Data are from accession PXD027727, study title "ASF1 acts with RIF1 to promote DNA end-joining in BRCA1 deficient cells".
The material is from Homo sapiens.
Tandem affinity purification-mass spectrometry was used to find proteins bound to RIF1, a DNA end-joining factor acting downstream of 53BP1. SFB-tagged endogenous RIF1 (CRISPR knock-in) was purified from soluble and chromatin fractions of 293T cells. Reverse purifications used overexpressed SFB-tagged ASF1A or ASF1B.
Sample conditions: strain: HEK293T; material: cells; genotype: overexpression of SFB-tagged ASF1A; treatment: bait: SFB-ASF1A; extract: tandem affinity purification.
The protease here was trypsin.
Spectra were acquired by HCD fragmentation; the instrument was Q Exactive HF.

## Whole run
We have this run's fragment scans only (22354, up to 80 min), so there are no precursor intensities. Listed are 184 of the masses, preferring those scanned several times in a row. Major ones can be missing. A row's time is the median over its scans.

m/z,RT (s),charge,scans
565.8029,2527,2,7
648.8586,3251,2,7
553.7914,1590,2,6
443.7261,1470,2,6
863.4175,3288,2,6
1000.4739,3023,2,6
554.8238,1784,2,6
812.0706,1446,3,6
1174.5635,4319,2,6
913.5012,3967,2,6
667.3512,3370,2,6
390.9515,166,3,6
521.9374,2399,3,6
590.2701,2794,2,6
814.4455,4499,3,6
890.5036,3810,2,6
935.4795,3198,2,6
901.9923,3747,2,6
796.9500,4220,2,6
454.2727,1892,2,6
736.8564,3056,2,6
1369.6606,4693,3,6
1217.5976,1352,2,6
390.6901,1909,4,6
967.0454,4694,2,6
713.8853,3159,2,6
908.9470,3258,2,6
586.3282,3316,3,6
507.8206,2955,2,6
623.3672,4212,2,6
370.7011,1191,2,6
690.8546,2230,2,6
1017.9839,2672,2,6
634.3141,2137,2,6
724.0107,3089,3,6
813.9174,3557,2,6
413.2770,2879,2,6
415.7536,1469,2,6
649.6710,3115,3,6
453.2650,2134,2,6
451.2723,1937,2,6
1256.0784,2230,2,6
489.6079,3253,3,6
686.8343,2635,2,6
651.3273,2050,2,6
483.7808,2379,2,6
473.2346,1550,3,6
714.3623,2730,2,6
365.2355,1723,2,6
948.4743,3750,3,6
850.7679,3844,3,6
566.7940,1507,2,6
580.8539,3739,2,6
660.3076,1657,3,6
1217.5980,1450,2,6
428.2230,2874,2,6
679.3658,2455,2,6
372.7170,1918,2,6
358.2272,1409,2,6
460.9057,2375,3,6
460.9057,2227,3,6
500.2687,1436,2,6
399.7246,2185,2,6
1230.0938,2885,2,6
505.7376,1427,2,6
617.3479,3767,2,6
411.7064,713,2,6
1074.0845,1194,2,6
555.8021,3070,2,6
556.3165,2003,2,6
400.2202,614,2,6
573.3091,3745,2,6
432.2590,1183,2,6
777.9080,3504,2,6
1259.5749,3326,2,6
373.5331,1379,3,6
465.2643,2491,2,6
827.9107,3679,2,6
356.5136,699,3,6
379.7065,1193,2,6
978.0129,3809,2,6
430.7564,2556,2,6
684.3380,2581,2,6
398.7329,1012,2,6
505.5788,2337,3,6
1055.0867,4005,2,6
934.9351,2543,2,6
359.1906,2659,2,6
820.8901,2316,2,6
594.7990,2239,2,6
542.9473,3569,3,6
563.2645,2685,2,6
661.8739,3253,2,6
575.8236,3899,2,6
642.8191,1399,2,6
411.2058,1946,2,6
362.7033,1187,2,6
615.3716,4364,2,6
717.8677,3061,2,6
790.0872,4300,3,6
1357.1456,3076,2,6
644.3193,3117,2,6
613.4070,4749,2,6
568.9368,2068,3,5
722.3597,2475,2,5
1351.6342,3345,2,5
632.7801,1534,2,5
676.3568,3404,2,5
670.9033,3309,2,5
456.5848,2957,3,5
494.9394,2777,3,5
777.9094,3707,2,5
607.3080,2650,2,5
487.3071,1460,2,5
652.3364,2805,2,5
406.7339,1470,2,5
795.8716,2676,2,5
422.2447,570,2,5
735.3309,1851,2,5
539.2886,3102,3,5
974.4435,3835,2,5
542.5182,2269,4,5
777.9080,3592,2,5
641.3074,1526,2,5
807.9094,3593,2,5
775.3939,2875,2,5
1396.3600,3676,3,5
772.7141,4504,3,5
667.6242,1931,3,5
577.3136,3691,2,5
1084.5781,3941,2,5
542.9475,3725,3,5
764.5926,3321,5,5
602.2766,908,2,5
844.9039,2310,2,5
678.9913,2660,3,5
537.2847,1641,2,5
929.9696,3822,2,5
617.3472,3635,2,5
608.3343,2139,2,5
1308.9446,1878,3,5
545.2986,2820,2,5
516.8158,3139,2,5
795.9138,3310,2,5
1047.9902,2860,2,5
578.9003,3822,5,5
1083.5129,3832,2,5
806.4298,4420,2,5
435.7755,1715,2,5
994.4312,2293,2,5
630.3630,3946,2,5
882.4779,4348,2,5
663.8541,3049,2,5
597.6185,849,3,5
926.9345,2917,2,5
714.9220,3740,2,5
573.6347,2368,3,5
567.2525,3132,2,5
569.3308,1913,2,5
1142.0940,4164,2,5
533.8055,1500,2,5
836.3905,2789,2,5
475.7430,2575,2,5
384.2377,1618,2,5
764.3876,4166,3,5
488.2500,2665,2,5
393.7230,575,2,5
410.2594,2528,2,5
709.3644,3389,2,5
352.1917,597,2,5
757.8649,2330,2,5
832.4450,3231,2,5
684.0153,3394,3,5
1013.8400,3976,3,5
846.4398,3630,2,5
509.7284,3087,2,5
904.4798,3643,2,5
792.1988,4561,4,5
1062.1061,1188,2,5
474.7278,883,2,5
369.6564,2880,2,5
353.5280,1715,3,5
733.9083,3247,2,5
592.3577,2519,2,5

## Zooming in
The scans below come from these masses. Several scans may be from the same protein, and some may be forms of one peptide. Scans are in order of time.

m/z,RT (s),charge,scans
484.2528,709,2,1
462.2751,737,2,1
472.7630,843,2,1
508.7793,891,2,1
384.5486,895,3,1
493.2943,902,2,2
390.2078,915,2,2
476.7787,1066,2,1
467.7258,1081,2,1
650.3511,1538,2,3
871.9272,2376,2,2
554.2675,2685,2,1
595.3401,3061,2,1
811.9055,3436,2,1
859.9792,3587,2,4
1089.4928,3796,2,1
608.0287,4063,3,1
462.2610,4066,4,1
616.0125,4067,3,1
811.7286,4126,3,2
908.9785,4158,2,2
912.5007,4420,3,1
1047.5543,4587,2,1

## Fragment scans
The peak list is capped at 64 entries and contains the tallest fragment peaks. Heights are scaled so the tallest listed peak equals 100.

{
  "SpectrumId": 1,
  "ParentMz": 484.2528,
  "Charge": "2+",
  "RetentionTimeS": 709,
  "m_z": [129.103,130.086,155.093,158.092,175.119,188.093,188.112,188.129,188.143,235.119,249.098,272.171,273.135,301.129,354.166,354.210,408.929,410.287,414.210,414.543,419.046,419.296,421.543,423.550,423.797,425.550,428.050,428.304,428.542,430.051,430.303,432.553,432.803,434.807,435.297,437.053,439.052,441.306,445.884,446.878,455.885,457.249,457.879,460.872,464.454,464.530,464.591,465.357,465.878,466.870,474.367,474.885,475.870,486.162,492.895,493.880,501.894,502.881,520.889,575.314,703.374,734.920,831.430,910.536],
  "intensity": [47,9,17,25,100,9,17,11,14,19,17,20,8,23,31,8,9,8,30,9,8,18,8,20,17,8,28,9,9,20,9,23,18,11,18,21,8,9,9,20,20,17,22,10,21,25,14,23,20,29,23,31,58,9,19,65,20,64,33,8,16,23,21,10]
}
Peak labels: no assignments
Peptide call: no peptide assigned

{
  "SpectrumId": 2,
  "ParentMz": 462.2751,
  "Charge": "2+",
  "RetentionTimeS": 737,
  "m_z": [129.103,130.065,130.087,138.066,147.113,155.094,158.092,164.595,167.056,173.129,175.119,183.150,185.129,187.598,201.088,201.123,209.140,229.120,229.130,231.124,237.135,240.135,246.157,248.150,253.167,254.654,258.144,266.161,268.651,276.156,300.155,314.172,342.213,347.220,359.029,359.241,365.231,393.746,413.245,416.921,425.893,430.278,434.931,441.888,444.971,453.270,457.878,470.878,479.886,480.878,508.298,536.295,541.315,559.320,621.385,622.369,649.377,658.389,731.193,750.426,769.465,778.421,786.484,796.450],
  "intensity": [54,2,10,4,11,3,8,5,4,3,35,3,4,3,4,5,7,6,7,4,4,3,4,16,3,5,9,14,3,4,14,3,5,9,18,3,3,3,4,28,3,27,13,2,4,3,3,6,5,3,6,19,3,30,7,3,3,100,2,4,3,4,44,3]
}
Peak labels:
- 175.119: y1
- 246.157: y2
- 359.241: y3
- 430.278: y4
- 559.320: y5
- 658.389: y6
- 786.484: y7
- 393.746: y7^2+
- 266.161: b2
- 365.231: b3
- 158.092: y1-NH3
- 229.130: y2-NH3
- 342.213: y3-NH3
- 541.315: y5-H2O
- 769.465: y7-NH3
- 248.150: b2-H2O
- 347.220: b3-H2O
- 453.270: precursor-H2O^2+
- 185.129: int. AL
- 201.088: int. EA
- 201.123: int. VE-CO
- 229.120: int. VE
- 300.155: int. VEA
- 314.172: int. EAL
Peptide call: HKVEALAR
Confidence: 99%
Close rivals: nothing close

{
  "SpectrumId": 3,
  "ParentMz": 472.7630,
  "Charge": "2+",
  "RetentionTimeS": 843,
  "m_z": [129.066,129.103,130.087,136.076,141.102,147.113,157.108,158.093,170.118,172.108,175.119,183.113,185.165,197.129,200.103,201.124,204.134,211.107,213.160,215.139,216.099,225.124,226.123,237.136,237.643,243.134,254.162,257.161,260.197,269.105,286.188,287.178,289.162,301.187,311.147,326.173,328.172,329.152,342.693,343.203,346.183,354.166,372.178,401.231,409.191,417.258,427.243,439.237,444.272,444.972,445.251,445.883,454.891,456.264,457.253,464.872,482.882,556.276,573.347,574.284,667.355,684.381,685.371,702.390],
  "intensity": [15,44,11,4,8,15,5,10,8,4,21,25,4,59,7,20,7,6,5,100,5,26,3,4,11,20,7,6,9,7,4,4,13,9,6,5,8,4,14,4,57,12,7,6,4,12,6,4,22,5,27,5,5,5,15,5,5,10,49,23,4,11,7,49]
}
Peak labels: no assignments
Peptide call: no peptide assigned

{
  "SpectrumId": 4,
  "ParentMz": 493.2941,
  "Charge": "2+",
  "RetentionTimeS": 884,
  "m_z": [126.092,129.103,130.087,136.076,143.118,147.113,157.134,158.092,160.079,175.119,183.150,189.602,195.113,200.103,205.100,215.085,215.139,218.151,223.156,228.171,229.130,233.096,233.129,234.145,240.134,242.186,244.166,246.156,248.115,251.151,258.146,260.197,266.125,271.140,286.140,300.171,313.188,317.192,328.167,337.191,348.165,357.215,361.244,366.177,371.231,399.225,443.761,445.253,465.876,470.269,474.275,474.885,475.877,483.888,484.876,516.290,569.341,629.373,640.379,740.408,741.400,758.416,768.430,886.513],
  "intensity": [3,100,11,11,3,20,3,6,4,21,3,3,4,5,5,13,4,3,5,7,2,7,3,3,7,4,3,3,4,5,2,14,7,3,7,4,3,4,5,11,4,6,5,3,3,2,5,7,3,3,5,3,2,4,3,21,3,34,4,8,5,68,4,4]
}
Peak labels:
- 175.119: y1
- 246.156: y2
- 317.192: y3
- 445.253: y4
- 516.290: y5
- 629.373: y6
- 758.416: y7
- 886.513: y8
- 443.761: y8^2+
- 228.171: b2
- 357.215: b3
- 158.092: y1-NH3
- 229.130: y2-NH3
- 300.171: y3-NH3
- 740.408: y7-H2O
- 271.140: int. AQA
- 313.188: int. LAQ
- 371.231: int. KEL
Peptide call: VKELAQAAR
Confidence: 99%
Close rivals: nothing close

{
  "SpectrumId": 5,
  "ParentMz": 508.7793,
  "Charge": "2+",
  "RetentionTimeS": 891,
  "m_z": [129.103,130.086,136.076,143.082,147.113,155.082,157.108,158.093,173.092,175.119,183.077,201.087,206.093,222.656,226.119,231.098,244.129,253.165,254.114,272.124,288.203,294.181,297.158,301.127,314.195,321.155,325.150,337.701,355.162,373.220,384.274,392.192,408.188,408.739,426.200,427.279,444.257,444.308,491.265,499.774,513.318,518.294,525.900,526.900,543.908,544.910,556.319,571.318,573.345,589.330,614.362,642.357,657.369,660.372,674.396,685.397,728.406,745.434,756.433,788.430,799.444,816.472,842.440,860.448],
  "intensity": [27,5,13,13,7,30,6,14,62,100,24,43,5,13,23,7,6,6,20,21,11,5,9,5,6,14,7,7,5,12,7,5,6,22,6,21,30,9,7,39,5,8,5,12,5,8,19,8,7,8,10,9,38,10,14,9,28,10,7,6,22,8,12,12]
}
Peak labels:
- 175.119: y1
- 444.308: y3
- 573.345: y4
- 674.396: y5
- 337.701: y5^2+
- 745.434: y6
- 373.220: y6^2+
- 816.472: y7
- 408.739: y7^2+
- 444.257: y8^2+
- 201.087: b2
- 272.124: b3
- 842.440: b8
- 157.108: y1-H2O
- 158.093: y1-NH3
- 314.195: y2-NH3
- 427.279: y3-NH3
- 556.319: y4-NH3
- 657.369: y5-NH3
- 728.406: y6-NH3
- 799.444: y7-NH3
- 183.077: b2-H2O
- 254.114: b3-H2O
- 325.150: b4-H2O
- 426.200: b5-H2O
- 173.092: a2
- 244.129: a3
- 499.774: precursor-H2O^2+
- 143.082: int. AA
- 231.098: int. TE
Peptide call: EAAATEIRR
Confidence: 99%
Close rivals: nothing close

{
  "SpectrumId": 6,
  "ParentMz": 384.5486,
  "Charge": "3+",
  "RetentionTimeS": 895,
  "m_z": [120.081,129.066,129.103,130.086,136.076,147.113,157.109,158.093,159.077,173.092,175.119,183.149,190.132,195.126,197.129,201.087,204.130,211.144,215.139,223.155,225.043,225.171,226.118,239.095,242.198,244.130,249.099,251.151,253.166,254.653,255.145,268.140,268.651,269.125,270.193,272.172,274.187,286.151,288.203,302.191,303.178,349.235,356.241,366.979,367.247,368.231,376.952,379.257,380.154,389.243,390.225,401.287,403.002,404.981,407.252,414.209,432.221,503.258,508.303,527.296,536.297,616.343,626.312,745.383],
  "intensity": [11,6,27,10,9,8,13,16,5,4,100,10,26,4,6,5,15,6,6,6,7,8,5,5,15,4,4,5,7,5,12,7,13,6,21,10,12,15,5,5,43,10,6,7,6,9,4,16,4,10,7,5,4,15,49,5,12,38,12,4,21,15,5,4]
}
Peak labels:
- 175.119: y1
- 303.178: y2
- 432.221: y3
- 503.258: y4
- 616.343: y5
- 745.383: y6
- 270.193: b2
- 407.252: b3
- 204.130: b3^2+
- 536.297: b4
- 268.651: b4^2+
- 157.109: y1-H2O
- 158.093: y1-NH3
- 286.151: y2-NH3
- 414.209: y3-H2O
- 253.166: b2-NH3
- 389.243: b3-H2O
- 390.225: b3-NH3
- 195.126: b3-H2O^2+
- 242.198: a2
- 379.257: a3
- 508.303: a4
- 173.092: int. AE-CO
- 201.087: int. AE
- 223.155: int. LH-CO
- 251.151: int. LH
Peptide call: RLHELAEQR
Confidence: 99%
Close rivals: nothing close

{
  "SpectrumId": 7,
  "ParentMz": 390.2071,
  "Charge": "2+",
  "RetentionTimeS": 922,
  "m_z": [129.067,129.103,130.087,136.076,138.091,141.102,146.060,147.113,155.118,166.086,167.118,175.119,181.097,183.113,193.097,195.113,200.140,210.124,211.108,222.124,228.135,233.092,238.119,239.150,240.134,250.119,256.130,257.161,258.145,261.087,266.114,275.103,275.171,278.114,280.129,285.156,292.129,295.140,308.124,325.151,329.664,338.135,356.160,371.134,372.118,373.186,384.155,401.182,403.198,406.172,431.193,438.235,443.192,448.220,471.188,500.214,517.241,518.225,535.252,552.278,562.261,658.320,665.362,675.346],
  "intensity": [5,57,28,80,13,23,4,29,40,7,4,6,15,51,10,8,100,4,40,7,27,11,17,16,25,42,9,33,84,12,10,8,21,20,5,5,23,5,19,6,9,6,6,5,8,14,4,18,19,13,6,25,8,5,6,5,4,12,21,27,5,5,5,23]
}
Peak labels:
- 147.113: y1
- 552.278: y5
- 665.362: y6
- 228.135: b2
- 285.156: b3
- 562.261: b5
- 129.103: y1-H2O
- 130.087: y1-NH3
- 535.252: y5-NH3
- 210.124: b2-H2O
- 211.108: b2-NH3
- 200.140: a2
- 257.161: a3
- 406.172: int. GNYA
- 448.220: int. LGNY
- 136.076: imm Y
Peptide call: NLGNYAK
Confidence: 95%
Close rivals: nothing close

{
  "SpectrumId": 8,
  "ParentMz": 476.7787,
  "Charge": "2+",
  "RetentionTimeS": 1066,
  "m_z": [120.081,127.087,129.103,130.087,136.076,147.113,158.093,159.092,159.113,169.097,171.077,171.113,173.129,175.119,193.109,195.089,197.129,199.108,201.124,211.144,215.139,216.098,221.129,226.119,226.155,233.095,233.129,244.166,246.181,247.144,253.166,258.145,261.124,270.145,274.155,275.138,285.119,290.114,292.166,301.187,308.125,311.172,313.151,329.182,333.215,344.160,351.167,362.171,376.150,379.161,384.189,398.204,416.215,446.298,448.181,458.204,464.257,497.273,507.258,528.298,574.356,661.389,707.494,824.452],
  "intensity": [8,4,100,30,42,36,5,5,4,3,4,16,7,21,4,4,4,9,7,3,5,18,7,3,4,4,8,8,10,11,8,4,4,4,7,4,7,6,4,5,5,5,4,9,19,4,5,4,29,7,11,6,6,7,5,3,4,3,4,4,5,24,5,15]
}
Peak labels:
- 147.113: y1
- 246.181: y2
- 333.215: y3
- 446.298: y4
- 574.356: y6
- 661.389: y7
- 824.452: y8
- 292.166: b2
- 507.258: b5
- 129.103: y1-H2O
- 130.087: y1-NH3
- 215.139: y4-NH3^2+
- 274.155: b2-H2O
- 275.138: b2-NH3
- 362.171: b3-NH3
- 216.098: int. SGA
- 290.114: int. YSG-H2O
- 308.125: int. YSG
- 329.182: int. SGAL
- 379.161: int. YSGA
- 136.076: imm Y
Peptide call: KYSGALSVK
Confidence: 99%
Close rivals: nothing close

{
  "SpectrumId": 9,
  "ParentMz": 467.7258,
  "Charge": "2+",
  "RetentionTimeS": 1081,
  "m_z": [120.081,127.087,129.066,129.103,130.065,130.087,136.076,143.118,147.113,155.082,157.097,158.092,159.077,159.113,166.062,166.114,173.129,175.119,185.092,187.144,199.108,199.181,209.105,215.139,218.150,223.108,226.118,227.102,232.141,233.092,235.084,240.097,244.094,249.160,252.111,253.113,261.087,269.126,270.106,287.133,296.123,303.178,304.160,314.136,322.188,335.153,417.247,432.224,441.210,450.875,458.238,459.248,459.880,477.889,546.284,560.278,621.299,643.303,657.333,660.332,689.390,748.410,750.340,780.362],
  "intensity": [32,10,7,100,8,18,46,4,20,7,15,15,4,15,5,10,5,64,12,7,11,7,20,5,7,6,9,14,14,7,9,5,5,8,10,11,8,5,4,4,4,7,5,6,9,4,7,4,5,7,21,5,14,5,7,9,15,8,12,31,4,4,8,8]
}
Peak labels:
- 175.119: y1
- 304.160: y2
- 432.224: y3
- 780.362: y6
- 155.082: b2
- 158.092: y1-NH3
- 287.133: y2-NH3
- 127.087: a2
- 120.081: imm F
Peptide call: GPSFNQER
Confidence: 45%
Close rivals: nothing close
Apparently also in the isolation window: SPEYPEGR/2 at m/z 467.72, with b2 185.092, y2 232.141, b3 314.136, y4 458.238, y5 621.299, y6 750.340

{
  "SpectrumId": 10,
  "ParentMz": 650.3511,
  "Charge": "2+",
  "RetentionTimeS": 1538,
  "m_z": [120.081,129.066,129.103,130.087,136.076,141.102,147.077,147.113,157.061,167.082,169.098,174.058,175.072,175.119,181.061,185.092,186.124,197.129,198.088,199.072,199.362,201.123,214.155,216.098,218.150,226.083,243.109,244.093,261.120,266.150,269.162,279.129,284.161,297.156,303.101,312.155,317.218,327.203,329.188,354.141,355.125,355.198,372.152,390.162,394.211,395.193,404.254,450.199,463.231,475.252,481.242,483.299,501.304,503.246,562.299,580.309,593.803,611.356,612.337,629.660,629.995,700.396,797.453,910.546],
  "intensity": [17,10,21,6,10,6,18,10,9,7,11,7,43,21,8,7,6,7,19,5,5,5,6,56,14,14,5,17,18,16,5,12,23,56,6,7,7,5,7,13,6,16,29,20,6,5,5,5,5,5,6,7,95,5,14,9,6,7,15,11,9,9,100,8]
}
Peak labels:
- 147.113: y1
- 218.150: y2
- 317.218: y3
- 404.254: y4
- 501.304: y5
- 700.396: y7
- 797.453: y8
- 175.072: b2
- 390.162: b4
- 503.246: b5
- 129.103: y1-H2O
- 130.087: y1-NH3
- 201.123: y2-NH3
- 611.356: y6-H2O
- 612.337: y6-NH3
- 157.061: b2-H2O
- 244.093: b3-H2O
- 372.152: b4-H2O
- 147.077: a2
- 475.252: a5
- 141.102: int. PA-CO
- 167.082: int. PS-H2O
- 169.098: int. PA
- 185.092: int. PS
- 198.088: int. SQ-H2O
- 216.098: int. SQ
- 266.150: int. PSV-H2O
- 284.161: int. PSV
- 297.156: int. PAQ
- 355.198: int. PSVA
- 394.211: int. PAQP
- 481.242: int. PAQPS
- 580.309: int. PAQPSV
Peptide call: SSSQIPAQPSVAK
Confidence: 99%
Close rivals: nothing close

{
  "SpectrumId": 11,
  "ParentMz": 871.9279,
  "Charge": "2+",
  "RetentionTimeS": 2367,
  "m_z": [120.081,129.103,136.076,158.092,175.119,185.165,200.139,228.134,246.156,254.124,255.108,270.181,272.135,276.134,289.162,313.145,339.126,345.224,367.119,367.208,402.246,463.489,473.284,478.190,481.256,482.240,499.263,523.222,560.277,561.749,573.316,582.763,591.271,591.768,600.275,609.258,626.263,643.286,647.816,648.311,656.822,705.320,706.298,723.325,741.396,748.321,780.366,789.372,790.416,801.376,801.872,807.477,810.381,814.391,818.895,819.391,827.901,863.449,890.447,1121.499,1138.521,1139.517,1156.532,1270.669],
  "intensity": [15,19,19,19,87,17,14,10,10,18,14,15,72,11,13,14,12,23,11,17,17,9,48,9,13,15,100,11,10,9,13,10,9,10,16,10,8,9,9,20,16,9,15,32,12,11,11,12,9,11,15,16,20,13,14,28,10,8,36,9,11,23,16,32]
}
Peak labels:
- 175.119: y1
- 289.162: y2
- 402.246: y3
- 228.134: b2
- 367.119: b3
- 158.092: y1-NH3
- 272.135: y2-NH3
- 499.263: y4-NH3
- 748.321: b6-NH3
- 200.139: a2
- 339.126: a3
- 136.076: imm Y
Peptide call: NLDIERPTYTNLNR, carrying an aluminium ion in place of three protons (+23.958 Da) at an undetermined site
Confidence: 40%
Close rivals: nothing close

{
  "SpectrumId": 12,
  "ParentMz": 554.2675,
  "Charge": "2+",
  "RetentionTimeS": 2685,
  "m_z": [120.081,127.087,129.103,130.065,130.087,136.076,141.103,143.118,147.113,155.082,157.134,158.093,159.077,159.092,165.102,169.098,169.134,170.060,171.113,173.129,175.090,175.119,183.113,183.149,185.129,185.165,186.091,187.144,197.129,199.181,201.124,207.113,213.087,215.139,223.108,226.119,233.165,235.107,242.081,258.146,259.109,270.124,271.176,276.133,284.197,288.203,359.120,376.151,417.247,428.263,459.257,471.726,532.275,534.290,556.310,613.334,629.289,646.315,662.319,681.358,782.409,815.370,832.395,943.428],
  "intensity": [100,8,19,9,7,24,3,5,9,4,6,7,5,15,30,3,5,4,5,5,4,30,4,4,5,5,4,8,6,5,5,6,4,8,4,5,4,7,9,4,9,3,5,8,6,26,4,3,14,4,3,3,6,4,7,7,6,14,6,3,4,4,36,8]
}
Peak labels:
- 175.119: y1
- 288.203: y2
- 417.247: y3
- 532.275: y4
- 646.315: y5
- 832.395: y6
- 276.133: b2
- 158.093: y1-NH3
- 271.176: y2-NH3
- 629.289: y5-NH3
- 815.370: y6-NH3
- 943.428: y7-NH3
- 471.726: y7-H2O^2+
- 259.109: b2-NH3
- 359.120: int. NDE
- 120.081: imm F
- 159.092: imm W
Peptide call: FQWNDEIR
Confidence: 99%
Close rivals: nothing close

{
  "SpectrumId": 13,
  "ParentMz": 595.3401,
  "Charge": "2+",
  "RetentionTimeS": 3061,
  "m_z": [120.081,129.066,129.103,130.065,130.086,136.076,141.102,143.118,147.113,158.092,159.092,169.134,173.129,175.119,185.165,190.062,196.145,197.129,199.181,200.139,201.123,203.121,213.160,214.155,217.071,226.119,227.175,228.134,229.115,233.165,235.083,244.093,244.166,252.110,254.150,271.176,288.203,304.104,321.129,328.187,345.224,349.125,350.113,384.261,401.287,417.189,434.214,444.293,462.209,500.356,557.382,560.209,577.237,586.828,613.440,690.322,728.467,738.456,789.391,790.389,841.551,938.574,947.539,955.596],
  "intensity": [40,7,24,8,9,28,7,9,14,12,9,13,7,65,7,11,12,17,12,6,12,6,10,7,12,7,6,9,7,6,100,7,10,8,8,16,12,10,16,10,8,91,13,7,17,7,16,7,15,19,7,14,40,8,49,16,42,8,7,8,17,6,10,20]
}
Peak labels:
- 175.119: y1
- 288.203: y2
- 401.287: y3
- 500.356: y4
- 613.440: y5
- 728.467: y6
- 841.551: y7
- 955.596: y8
- 235.083: b2
- 349.125: b3
- 462.209: b4
- 577.237: b5
- 690.322: b6
- 789.391: b7
- 158.092: y1-NH3
- 271.176: y2-NH3
- 384.261: y3-NH3
- 938.574: y8-NH3
- 217.071: b2-H2O
- 560.209: b5-NH3
- 321.129: a3
- 434.214: a4
- 586.828: precursor-NH3^2+
- 185.165: int. LV-CO
- 199.181: int. II-CO
- 200.139: int. NL-CO
- 213.160: int. LV
- 227.175: int. II
- 228.134: int. NL
- 328.187: int. DLV
Peptide call: HN(-nh3)NLDLVIIR
Confidence: 70%
Close rivals: nothing close

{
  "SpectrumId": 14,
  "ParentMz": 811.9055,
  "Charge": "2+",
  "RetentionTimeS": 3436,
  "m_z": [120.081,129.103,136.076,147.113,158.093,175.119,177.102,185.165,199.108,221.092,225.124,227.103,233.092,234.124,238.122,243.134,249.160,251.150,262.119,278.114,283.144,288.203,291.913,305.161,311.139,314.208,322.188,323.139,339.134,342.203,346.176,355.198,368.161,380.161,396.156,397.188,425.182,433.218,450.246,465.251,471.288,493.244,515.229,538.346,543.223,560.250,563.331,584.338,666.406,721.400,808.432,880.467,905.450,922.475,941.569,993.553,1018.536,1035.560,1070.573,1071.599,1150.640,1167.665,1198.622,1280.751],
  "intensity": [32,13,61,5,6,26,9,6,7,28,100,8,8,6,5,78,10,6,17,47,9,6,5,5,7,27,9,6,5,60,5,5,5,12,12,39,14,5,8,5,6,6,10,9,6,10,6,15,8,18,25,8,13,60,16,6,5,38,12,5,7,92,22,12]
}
Peak labels:
- 175.119: y1
- 322.188: y2
- 450.246: y3
- 563.331: y4
- 721.400: y6
- 808.432: y7
- 922.475: y8
- 1035.560: y9
- 1198.622: y10
- 221.092: b2
- 278.114: b3
- 425.182: b4
- 158.093: y1-NH3
- 305.161: y2-NH3
- 433.218: y3-NH3
- 905.450: y8-NH3
- 1018.536: y9-NH3
- 397.188: a4
- 262.119: int. GGF
- 368.161: int. GFY
- 120.081: imm F
- 136.076: imm Y
Peptide call: YGGFYINSGTLQFR
Confidence: 99%
Close rivals: nothing close

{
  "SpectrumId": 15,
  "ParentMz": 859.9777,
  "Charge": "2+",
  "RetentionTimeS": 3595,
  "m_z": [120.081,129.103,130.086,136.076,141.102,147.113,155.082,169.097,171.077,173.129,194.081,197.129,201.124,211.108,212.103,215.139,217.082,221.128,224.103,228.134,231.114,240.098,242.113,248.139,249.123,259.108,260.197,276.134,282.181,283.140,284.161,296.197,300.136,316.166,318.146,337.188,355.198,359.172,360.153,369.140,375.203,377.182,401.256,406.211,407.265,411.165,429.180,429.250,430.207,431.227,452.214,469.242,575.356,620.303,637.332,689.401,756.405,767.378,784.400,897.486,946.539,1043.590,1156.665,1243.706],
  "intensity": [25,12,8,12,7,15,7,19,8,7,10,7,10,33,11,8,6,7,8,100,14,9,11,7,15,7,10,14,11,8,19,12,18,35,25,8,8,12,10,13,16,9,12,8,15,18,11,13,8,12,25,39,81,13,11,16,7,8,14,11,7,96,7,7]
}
Peak labels:
- 147.113: y1
- 260.197: y2
- 407.265: y3
- 575.356: y5
- 689.401: y6
- 946.539: y9
- 1043.590: y10
- 1156.665: y11
- 1243.706: y12
- 228.134: b2
- 375.203: b3
- 129.103: y1-H2O
- 130.086: y1-NH3
- 211.108: b2-NH3
- 141.102: int. PA-CO
- 155.082: int. PG
- 169.097: int. PA
- 173.129: int. SL-CO
- 201.124: int. SL
- 212.103: int. NP
- 221.128: int. FT-CO
- 224.103: int. PGS-H2O
- 231.114: int. FT-H2O
- 242.113: int. PGS
- 248.139: int. QF-CO
- 249.123: int. FT
- 276.134: int. QF
- 283.140: int. NPA
- 316.166: int. PAF
- 355.198: int. SLPG
- 359.172: int. QFT-H2O
- 377.182: int. QFT
- 429.250: int. PAFL
- 430.207: int. NPAF
- 469.242: int. PGSLN
- 120.081: imm F
Peptide call: VQFTSLPGSLNPAFLK
Confidence: 99%
Close rivals: nothing close

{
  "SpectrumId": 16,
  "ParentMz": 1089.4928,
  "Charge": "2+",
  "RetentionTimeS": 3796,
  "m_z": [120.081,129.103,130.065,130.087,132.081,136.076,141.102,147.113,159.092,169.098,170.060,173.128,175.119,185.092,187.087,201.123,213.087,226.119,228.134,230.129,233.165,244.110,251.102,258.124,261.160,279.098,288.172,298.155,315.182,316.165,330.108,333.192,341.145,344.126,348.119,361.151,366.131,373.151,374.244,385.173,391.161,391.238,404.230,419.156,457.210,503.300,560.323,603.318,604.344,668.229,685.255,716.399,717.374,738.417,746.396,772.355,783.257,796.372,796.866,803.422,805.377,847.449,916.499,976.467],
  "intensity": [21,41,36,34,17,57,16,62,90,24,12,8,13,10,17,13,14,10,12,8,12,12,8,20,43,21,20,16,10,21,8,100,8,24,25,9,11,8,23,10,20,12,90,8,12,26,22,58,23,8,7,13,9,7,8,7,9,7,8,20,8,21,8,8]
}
Peak labels: no assignments
Peptide call: no confident match

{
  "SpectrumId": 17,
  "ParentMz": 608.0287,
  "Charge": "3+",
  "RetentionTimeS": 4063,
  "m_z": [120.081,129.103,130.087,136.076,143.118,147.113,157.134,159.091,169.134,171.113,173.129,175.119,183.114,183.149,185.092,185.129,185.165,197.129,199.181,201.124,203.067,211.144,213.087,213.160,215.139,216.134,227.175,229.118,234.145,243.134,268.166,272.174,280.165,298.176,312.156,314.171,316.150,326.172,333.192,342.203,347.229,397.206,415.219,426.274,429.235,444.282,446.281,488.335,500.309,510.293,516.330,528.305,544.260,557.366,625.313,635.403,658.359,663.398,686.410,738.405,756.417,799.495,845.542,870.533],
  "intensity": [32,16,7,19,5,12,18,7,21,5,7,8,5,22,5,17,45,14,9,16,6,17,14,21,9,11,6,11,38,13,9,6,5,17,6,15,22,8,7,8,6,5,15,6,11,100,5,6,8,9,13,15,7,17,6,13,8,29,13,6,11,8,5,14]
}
Peak labels:
- 147.113: y1
- 234.145: y2
- 347.229: y3
- 444.282: y4
- 557.366: y5
- 686.410: y6
- 799.495: y7
- 870.533: y8
- 213.160: b2
- 415.219: b4
- 528.305: b5
- 756.417: b7
- 129.103: y1-H2O
- 130.087: y1-NH3
- 216.134: y2-H2O
- 426.274: y4-H2O
- 397.206: b4-H2O
- 510.293: b5-H2O
- 738.405: b7-H2O
- 185.165: a2
- 500.309: a5
- 143.118: int. VA-CO
- 157.134: int. AL-CO
- 169.134: int. PV-CO
- 171.113: int. VA
- 173.129: int. LS-CO
- 183.114: int. LS-H2O
- 183.149: int. IP-CO
- 185.092: int. DP-CO
- 185.129: int. AL
- 197.129: int. PV
- 199.181: int. II-CO
- 201.124: int. LS
- 203.067: int. SD
- 211.144: int. IP
- 213.087: int. DP
- 215.139: int. LE-CO
- 227.175: int. II
- 229.118: int. DI
- 243.134: int. LE
- 268.166: int. PVA
- 280.165: int. PLS-H2O
- 298.176: int. PLS
- 312.156: int. DPV
- 314.171: int. ALE
- 316.150: int. SDI
- 326.172: int. IDP
- 342.203: int. DII
- 429.235: int. SDII
Peptide call: LVSDIIDPVALEIPLSK
Confidence: 99%
Close rivals: nothing close

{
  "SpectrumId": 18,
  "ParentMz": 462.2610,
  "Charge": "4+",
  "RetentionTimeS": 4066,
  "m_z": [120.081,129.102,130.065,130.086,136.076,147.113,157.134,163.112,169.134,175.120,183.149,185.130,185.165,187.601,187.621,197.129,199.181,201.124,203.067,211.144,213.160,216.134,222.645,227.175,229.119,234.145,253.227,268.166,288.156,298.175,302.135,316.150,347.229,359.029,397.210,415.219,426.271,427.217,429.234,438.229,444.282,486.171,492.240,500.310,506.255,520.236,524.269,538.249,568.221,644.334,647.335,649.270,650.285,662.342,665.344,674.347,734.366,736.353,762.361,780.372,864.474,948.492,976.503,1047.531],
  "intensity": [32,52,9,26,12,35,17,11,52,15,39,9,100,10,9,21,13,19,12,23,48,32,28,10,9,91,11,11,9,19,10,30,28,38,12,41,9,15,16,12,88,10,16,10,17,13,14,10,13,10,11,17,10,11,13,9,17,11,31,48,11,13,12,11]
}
Against scan 17, this peptide measures about 23.95 Da heavier. Shared peaks include that scan's b2, b4, y1, y2, y3 and y4. Shifted by that mass: that scan's b7 to 780.372.
Peak labels:
- 147.113: y1
- 234.145: y2
- 347.229: y3
- 444.282: y4
- 222.645: y4^2+
- 213.160: b2
- 415.219: b4
- 780.372: b7
- 1047.531: b10
- 129.102: y1-H2O
- 130.086: y1-NH3
- 216.134: y2-H2O
- 426.271: y4-H2O
- 397.210: b4-H2O
- 762.361: b7-H2O
- 185.165: a2
- 157.134: int. AL-CO
- 169.134: int. PV-CO
- 183.149: int. IP-CO
- 185.130: int. AL
- 197.129: int. PV
- 199.181: int. II-CO
- 201.124: int. LS
- 203.067: int. SD
- 211.144: int. IP
- 227.175: int. II
- 229.119: int. DI
- 268.166: int. PVA
- 298.175: int. PLS
- 302.135: int. VSD
- 316.150: int. SDI
- 429.234: int. SDII
Peptide call: LVSDIIDPVALEIPLSK plus an aluminium ion in place of three protons (+23.958 Da), site not determined
Confidence: 90%
Close rivals: nothing close

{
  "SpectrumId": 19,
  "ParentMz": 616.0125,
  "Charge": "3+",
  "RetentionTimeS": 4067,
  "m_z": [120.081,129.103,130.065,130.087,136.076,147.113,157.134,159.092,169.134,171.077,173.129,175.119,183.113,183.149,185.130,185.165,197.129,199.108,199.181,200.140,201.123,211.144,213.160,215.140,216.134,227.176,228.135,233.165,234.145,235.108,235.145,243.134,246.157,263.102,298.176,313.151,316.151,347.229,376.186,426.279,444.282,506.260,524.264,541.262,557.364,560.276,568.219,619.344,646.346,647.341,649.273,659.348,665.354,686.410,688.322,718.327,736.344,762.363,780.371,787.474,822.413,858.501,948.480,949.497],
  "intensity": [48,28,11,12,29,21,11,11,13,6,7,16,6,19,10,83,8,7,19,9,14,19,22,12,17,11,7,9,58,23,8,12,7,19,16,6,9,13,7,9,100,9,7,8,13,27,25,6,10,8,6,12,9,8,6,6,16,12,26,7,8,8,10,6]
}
The same neutral mass as scan 18, in a different charge state and at about the same time. A modification may sit on another residue here, which would move the fragments between the two sites. Recurring here: that scan's b2, b7, y1, y2, y3 and y4.
Peak labels:
- 147.113: y1
- 234.145: y2
- 347.229: y3
- 444.282: y4
- 557.364: y5
- 686.410: y6
- 213.160: b2
- 780.371: b7
- 129.103: y1-H2O
- 130.087: y1-NH3
- 216.134: y2-H2O
- 647.341: b6-H2O
- 762.363: b7-H2O
- 185.165: a2
- 157.134: int. AL-CO
- 169.134: int. PV-CO
- 173.129: int. LS-CO
- 183.113: int. LS-H2O
- 183.149: int. IP-CO
- 185.130: int. AL
- 197.129: int. PV
- 199.181: int. II-CO
- 201.123: int. LS
- 211.144: int. IP
- 215.140: int. LE-CO
- 227.176: int. II
- 243.134: int. LE
- 298.176: int. PLS
Peptide call: LVSDIIDPVALEIPLSK, carrying an aluminium ion in place of three protons (+23.958 Da) at an undetermined site
Confidence: 90%
Close rivals: nothing close

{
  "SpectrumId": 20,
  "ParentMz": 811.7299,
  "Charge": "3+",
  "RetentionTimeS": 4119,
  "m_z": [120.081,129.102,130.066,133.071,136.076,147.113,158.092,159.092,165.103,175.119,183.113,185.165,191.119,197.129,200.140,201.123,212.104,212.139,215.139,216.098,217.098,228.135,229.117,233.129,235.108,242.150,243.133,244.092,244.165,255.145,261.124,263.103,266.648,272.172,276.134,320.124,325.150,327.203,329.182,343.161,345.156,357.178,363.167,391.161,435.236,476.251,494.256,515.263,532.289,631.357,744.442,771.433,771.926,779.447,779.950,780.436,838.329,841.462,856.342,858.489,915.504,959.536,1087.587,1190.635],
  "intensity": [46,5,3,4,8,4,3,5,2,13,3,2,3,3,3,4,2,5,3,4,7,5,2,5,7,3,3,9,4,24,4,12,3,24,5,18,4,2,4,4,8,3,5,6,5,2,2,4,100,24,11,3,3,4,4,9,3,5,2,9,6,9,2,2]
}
Peak labels:
- 175.119: y1
- 272.172: y2
- 435.236: y3
- 532.289: y4
- 266.648: y4^2+
- 631.357: y5
- 744.442: y6
- 858.489: y7
- 959.536: y8
- 1087.587: y9
- 263.103: b2
- 320.124: b3
- 391.161: b4
- 856.342: b8
- 158.092: y1-NH3
- 255.145: y2-NH3
- 515.263: y4-NH3
- 841.462: y7-NH3
- 838.329: b8-H2O
- 235.108: a2
- 363.167: a4
- 197.129: int. VP
- 200.140: int. LN-CO
- 215.139: int. LT
- 216.098: int. TN
- 228.135: int. LN
- 233.129: int. PY-CO
- 242.150: int. GAL
- 244.092: int. DGA
- 261.124: int. PY
- 276.134: int. FQ
- 327.203: int. LNV
- 329.182: int. TNL
- 357.178: int. DGAL
- 120.081: imm F
- 136.076: imm Y
Peptide call: FDGALNVDLTEFQTNLVPYPR plus an aluminium ion in place of three protons (+23.958 Da), site not determined
Confidence: 90%
Close rivals: nothing close

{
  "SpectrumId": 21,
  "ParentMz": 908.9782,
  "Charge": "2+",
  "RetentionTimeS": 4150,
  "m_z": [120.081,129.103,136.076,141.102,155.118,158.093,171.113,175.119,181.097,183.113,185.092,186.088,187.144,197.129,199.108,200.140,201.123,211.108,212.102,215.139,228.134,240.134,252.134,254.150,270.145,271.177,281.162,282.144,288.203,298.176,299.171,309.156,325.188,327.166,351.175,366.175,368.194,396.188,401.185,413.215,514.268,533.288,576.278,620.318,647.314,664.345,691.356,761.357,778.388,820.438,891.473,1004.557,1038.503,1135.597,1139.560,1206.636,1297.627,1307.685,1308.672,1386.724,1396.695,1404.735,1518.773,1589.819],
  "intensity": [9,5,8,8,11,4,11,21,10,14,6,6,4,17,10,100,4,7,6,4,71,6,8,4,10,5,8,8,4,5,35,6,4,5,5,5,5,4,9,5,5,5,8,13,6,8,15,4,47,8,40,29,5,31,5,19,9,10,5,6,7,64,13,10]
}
Peak labels:
- 175.119: y1
- 288.203: y2
- 533.288: y4
- 620.318: y5
- 691.356: y6
- 778.388: y7
- 891.473: y8
- 1004.557: y9
- 1135.597: y10
- 1206.636: y11
- 1307.685: y12
- 1404.735: y13
- 1518.773: y14
- 1589.819: y15
- 228.134: b2
- 299.171: b3
- 413.215: b4
- 158.093: y1-NH3
- 761.357: y7-NH3
- 1386.724: y13-H2O
- 211.108: b2-NH3
- 281.162: b3-H2O
- 282.144: b3-NH3
- 396.188: b4-NH3
- 664.345: b7-H2O
- 200.140: a2
- 271.177: a3
- 171.113: int. PT-CO
- 181.097: int. PT-H2O
- 183.113: int. LS-H2O
- 186.088: int. AN
- 199.108: int. PT
- 201.123: int. LS
- 212.102: int. NP
- 252.134: int. PTA-H2O
- 270.145: int. PTA
- 401.185: int. PTAM
- 514.268: int. PTAML
Peptide call: NIANPTAMLLSASNMLR
Confidence: 99%
Close rivals: nothing close

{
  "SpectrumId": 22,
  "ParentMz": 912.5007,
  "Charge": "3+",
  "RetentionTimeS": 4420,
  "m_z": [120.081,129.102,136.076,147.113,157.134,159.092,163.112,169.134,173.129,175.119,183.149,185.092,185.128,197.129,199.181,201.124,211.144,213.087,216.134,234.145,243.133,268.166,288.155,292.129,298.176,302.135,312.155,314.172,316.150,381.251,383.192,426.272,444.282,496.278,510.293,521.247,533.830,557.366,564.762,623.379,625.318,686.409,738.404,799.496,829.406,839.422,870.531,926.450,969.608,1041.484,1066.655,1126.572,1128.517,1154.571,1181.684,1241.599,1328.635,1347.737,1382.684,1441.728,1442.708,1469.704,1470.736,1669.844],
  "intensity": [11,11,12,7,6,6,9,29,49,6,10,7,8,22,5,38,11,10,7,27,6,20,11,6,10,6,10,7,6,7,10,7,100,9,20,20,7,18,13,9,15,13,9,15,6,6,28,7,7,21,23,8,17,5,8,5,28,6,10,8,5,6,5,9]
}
Compared with scan 17, this peptide measures about 913.42 Da heavier. Recurring here: that scan's y1, y2, y4, y5, y6, y7 and y8. Moved by the same mass: scan 17's b2 to 1126.572 (b10 here), b4 to 1328.635 (b12 here), b5 to 1441.728 (b13 here), b7 to 1669.844 (b15 here).
Peak labels:
- 147.113: y1
- 234.145: y2
- 444.282: y4
- 557.366: y5
- 686.409: y6
- 799.496: y7
- 870.531: y8
- 969.608: y9
- 1066.655: y10
- 533.830: y10^2+
- 1181.684: y11
- 201.124: b2
- 288.155: b3
- 1126.572: b10
- 1328.635: b12
- 1441.728: b13
- 1669.844: b15
- 129.102: y1-H2O
- 216.134: y2-H2O
- 426.272: y4-H2O
- 173.129: a2
- 157.134: int. AL-CO
- 169.134: int. PV-CO
- 183.149: int. IP-CO
- 185.092: int. SP
- 185.128: int. AL
- 197.129: int. PV
- 211.144: int. IP
- 213.087: int. PD
- 243.133: int. LE
- 268.166: int. PVA
- 298.176: int. LSP
- 302.135: int. VSD
- 312.155: int. DPV
- 314.172: int. ALE
- 316.150: int. SDI
- 381.251: int. PVAL
- 383.192: int. DPVA
- 510.293: int. PVALE
- 623.379: int. PVALEI
Peptide call: SLSPDEERLVSDIIDPVALEIPLSK
Confidence: 99%
Close rivals: nothing close

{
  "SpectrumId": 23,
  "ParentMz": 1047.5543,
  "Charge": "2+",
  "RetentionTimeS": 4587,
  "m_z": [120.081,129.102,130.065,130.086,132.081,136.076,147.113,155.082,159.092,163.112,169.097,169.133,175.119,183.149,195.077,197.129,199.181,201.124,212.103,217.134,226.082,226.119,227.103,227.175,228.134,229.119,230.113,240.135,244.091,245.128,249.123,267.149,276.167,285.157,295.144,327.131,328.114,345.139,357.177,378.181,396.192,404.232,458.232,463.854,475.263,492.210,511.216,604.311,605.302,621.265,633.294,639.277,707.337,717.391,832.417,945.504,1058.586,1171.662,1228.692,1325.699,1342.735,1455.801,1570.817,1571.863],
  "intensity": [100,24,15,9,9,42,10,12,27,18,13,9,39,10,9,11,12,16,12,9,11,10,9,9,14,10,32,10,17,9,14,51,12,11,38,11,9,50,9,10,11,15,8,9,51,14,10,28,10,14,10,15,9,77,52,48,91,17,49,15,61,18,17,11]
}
Peak labels:
- 175.119: y1
- 276.167: y2
- 475.263: y4
- 604.311: y5
- 717.391: y6
- 832.417: y7
- 945.504: y8
- 1058.586: y9
- 1171.662: y10
- 1228.692: y11
- 1342.735: y12
- 295.144: b2
- 396.192: b3
- 639.277: b5
- 458.232: y4-NH3
- 1325.699: y12-NH3
- 378.181: b3-H2O
- 621.265: b5-H2O
- 267.149: a2
- 199.181: int. IL-CO
- 201.124: int. DI-CO
- 212.103: int. TQ-H2O
- 227.175: int. IL
- 228.134: int. IN
- 229.119: int. DI
- 230.113: int. TQ
- 244.091: int. QD
- 249.123: int. FT
- 285.157: int. ING
- 327.131: int. TQD-H2O
- 345.139: int. TQD
- 357.177: int. QDI
- 492.210: int. FTQD
- 120.081: imm F
Peptide call: FFTQDINGILLDIEAQTR
Confidence: 99%
Close rivals: nothing close

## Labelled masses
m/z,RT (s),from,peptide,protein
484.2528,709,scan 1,no label,-
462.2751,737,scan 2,HKVEALAR,UBN1
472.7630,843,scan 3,no label,-
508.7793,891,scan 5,EAAATEIRR,CTBP2
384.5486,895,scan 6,RLHELAEQR,GPATCH8
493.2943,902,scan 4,VKELAQAAR,UBN1
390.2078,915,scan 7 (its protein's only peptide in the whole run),NLGNYAK,LRRC17 (rests on one peptide)
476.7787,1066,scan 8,KYSGALSVK,UBN1
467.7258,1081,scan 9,GPSFNQER (only a guess),"PRRC2C, if the peptide is right"
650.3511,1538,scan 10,SSSQIPAQPSVAK,PRRC2C
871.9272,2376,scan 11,NLDIERPTYTNLNR with an aluminium ion in place of three protons (+23.958 Da) (unlocalised) (only a guess),"TUBA1B (or a close relative), if the peptide is right"
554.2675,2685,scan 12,FQWNDEIR,UBN1
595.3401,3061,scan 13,HN(-nh3)NLDLVIIR (uncertain),"IDH3B, if the peptide is right"
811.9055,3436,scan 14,YGGFYINSGTLQFR,UBN1
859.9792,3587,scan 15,VQFTSLPGSLNPAFLK,UBN1
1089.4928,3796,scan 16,no label,-
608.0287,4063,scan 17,LVSDIIDPVALEIPLSK,RIF1
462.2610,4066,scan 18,"LVSDIIDPVALEIPLSK plus an aluminium ion in place of three protons (+23.958 Da), site not determined",RIF1
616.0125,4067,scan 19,"LVSDIIDPVALEIPLSK, carrying an aluminium ion in place of three protons (+23.958 Da) at an undetermined site",RIF1
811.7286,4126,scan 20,FDGALNVDLTEFQTNLVPYPR with an aluminium ion in place of three protons (+23.958 Da) (unlocalised),TUBA1B (or a close relative)
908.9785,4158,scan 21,NIANPTAMLLSASNMLR,IDH3B
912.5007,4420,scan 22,SLSPDEERLVSDIIDPVALEIPLSK,RIF1
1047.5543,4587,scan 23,FFTQDINGILLDIEAQTR,UBN1

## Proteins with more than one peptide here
- Scans 2, 4, 8, 12, 14, 15 and 23: 7 peptides of Ubinuclein-1 (UBN1, Q9NPG3). These scans cover residues 7-22, 99-106, 157-170, 238-246, 365-373, 383-400 and 513-520 of its 1134 residues.
- Scans 17, 18, 19 and 22: 2 peptides of Telomere-associated protein RIF1 (RIF1, Q5UIP0). These scans cover residues 2391-2415 of its 2472 residues.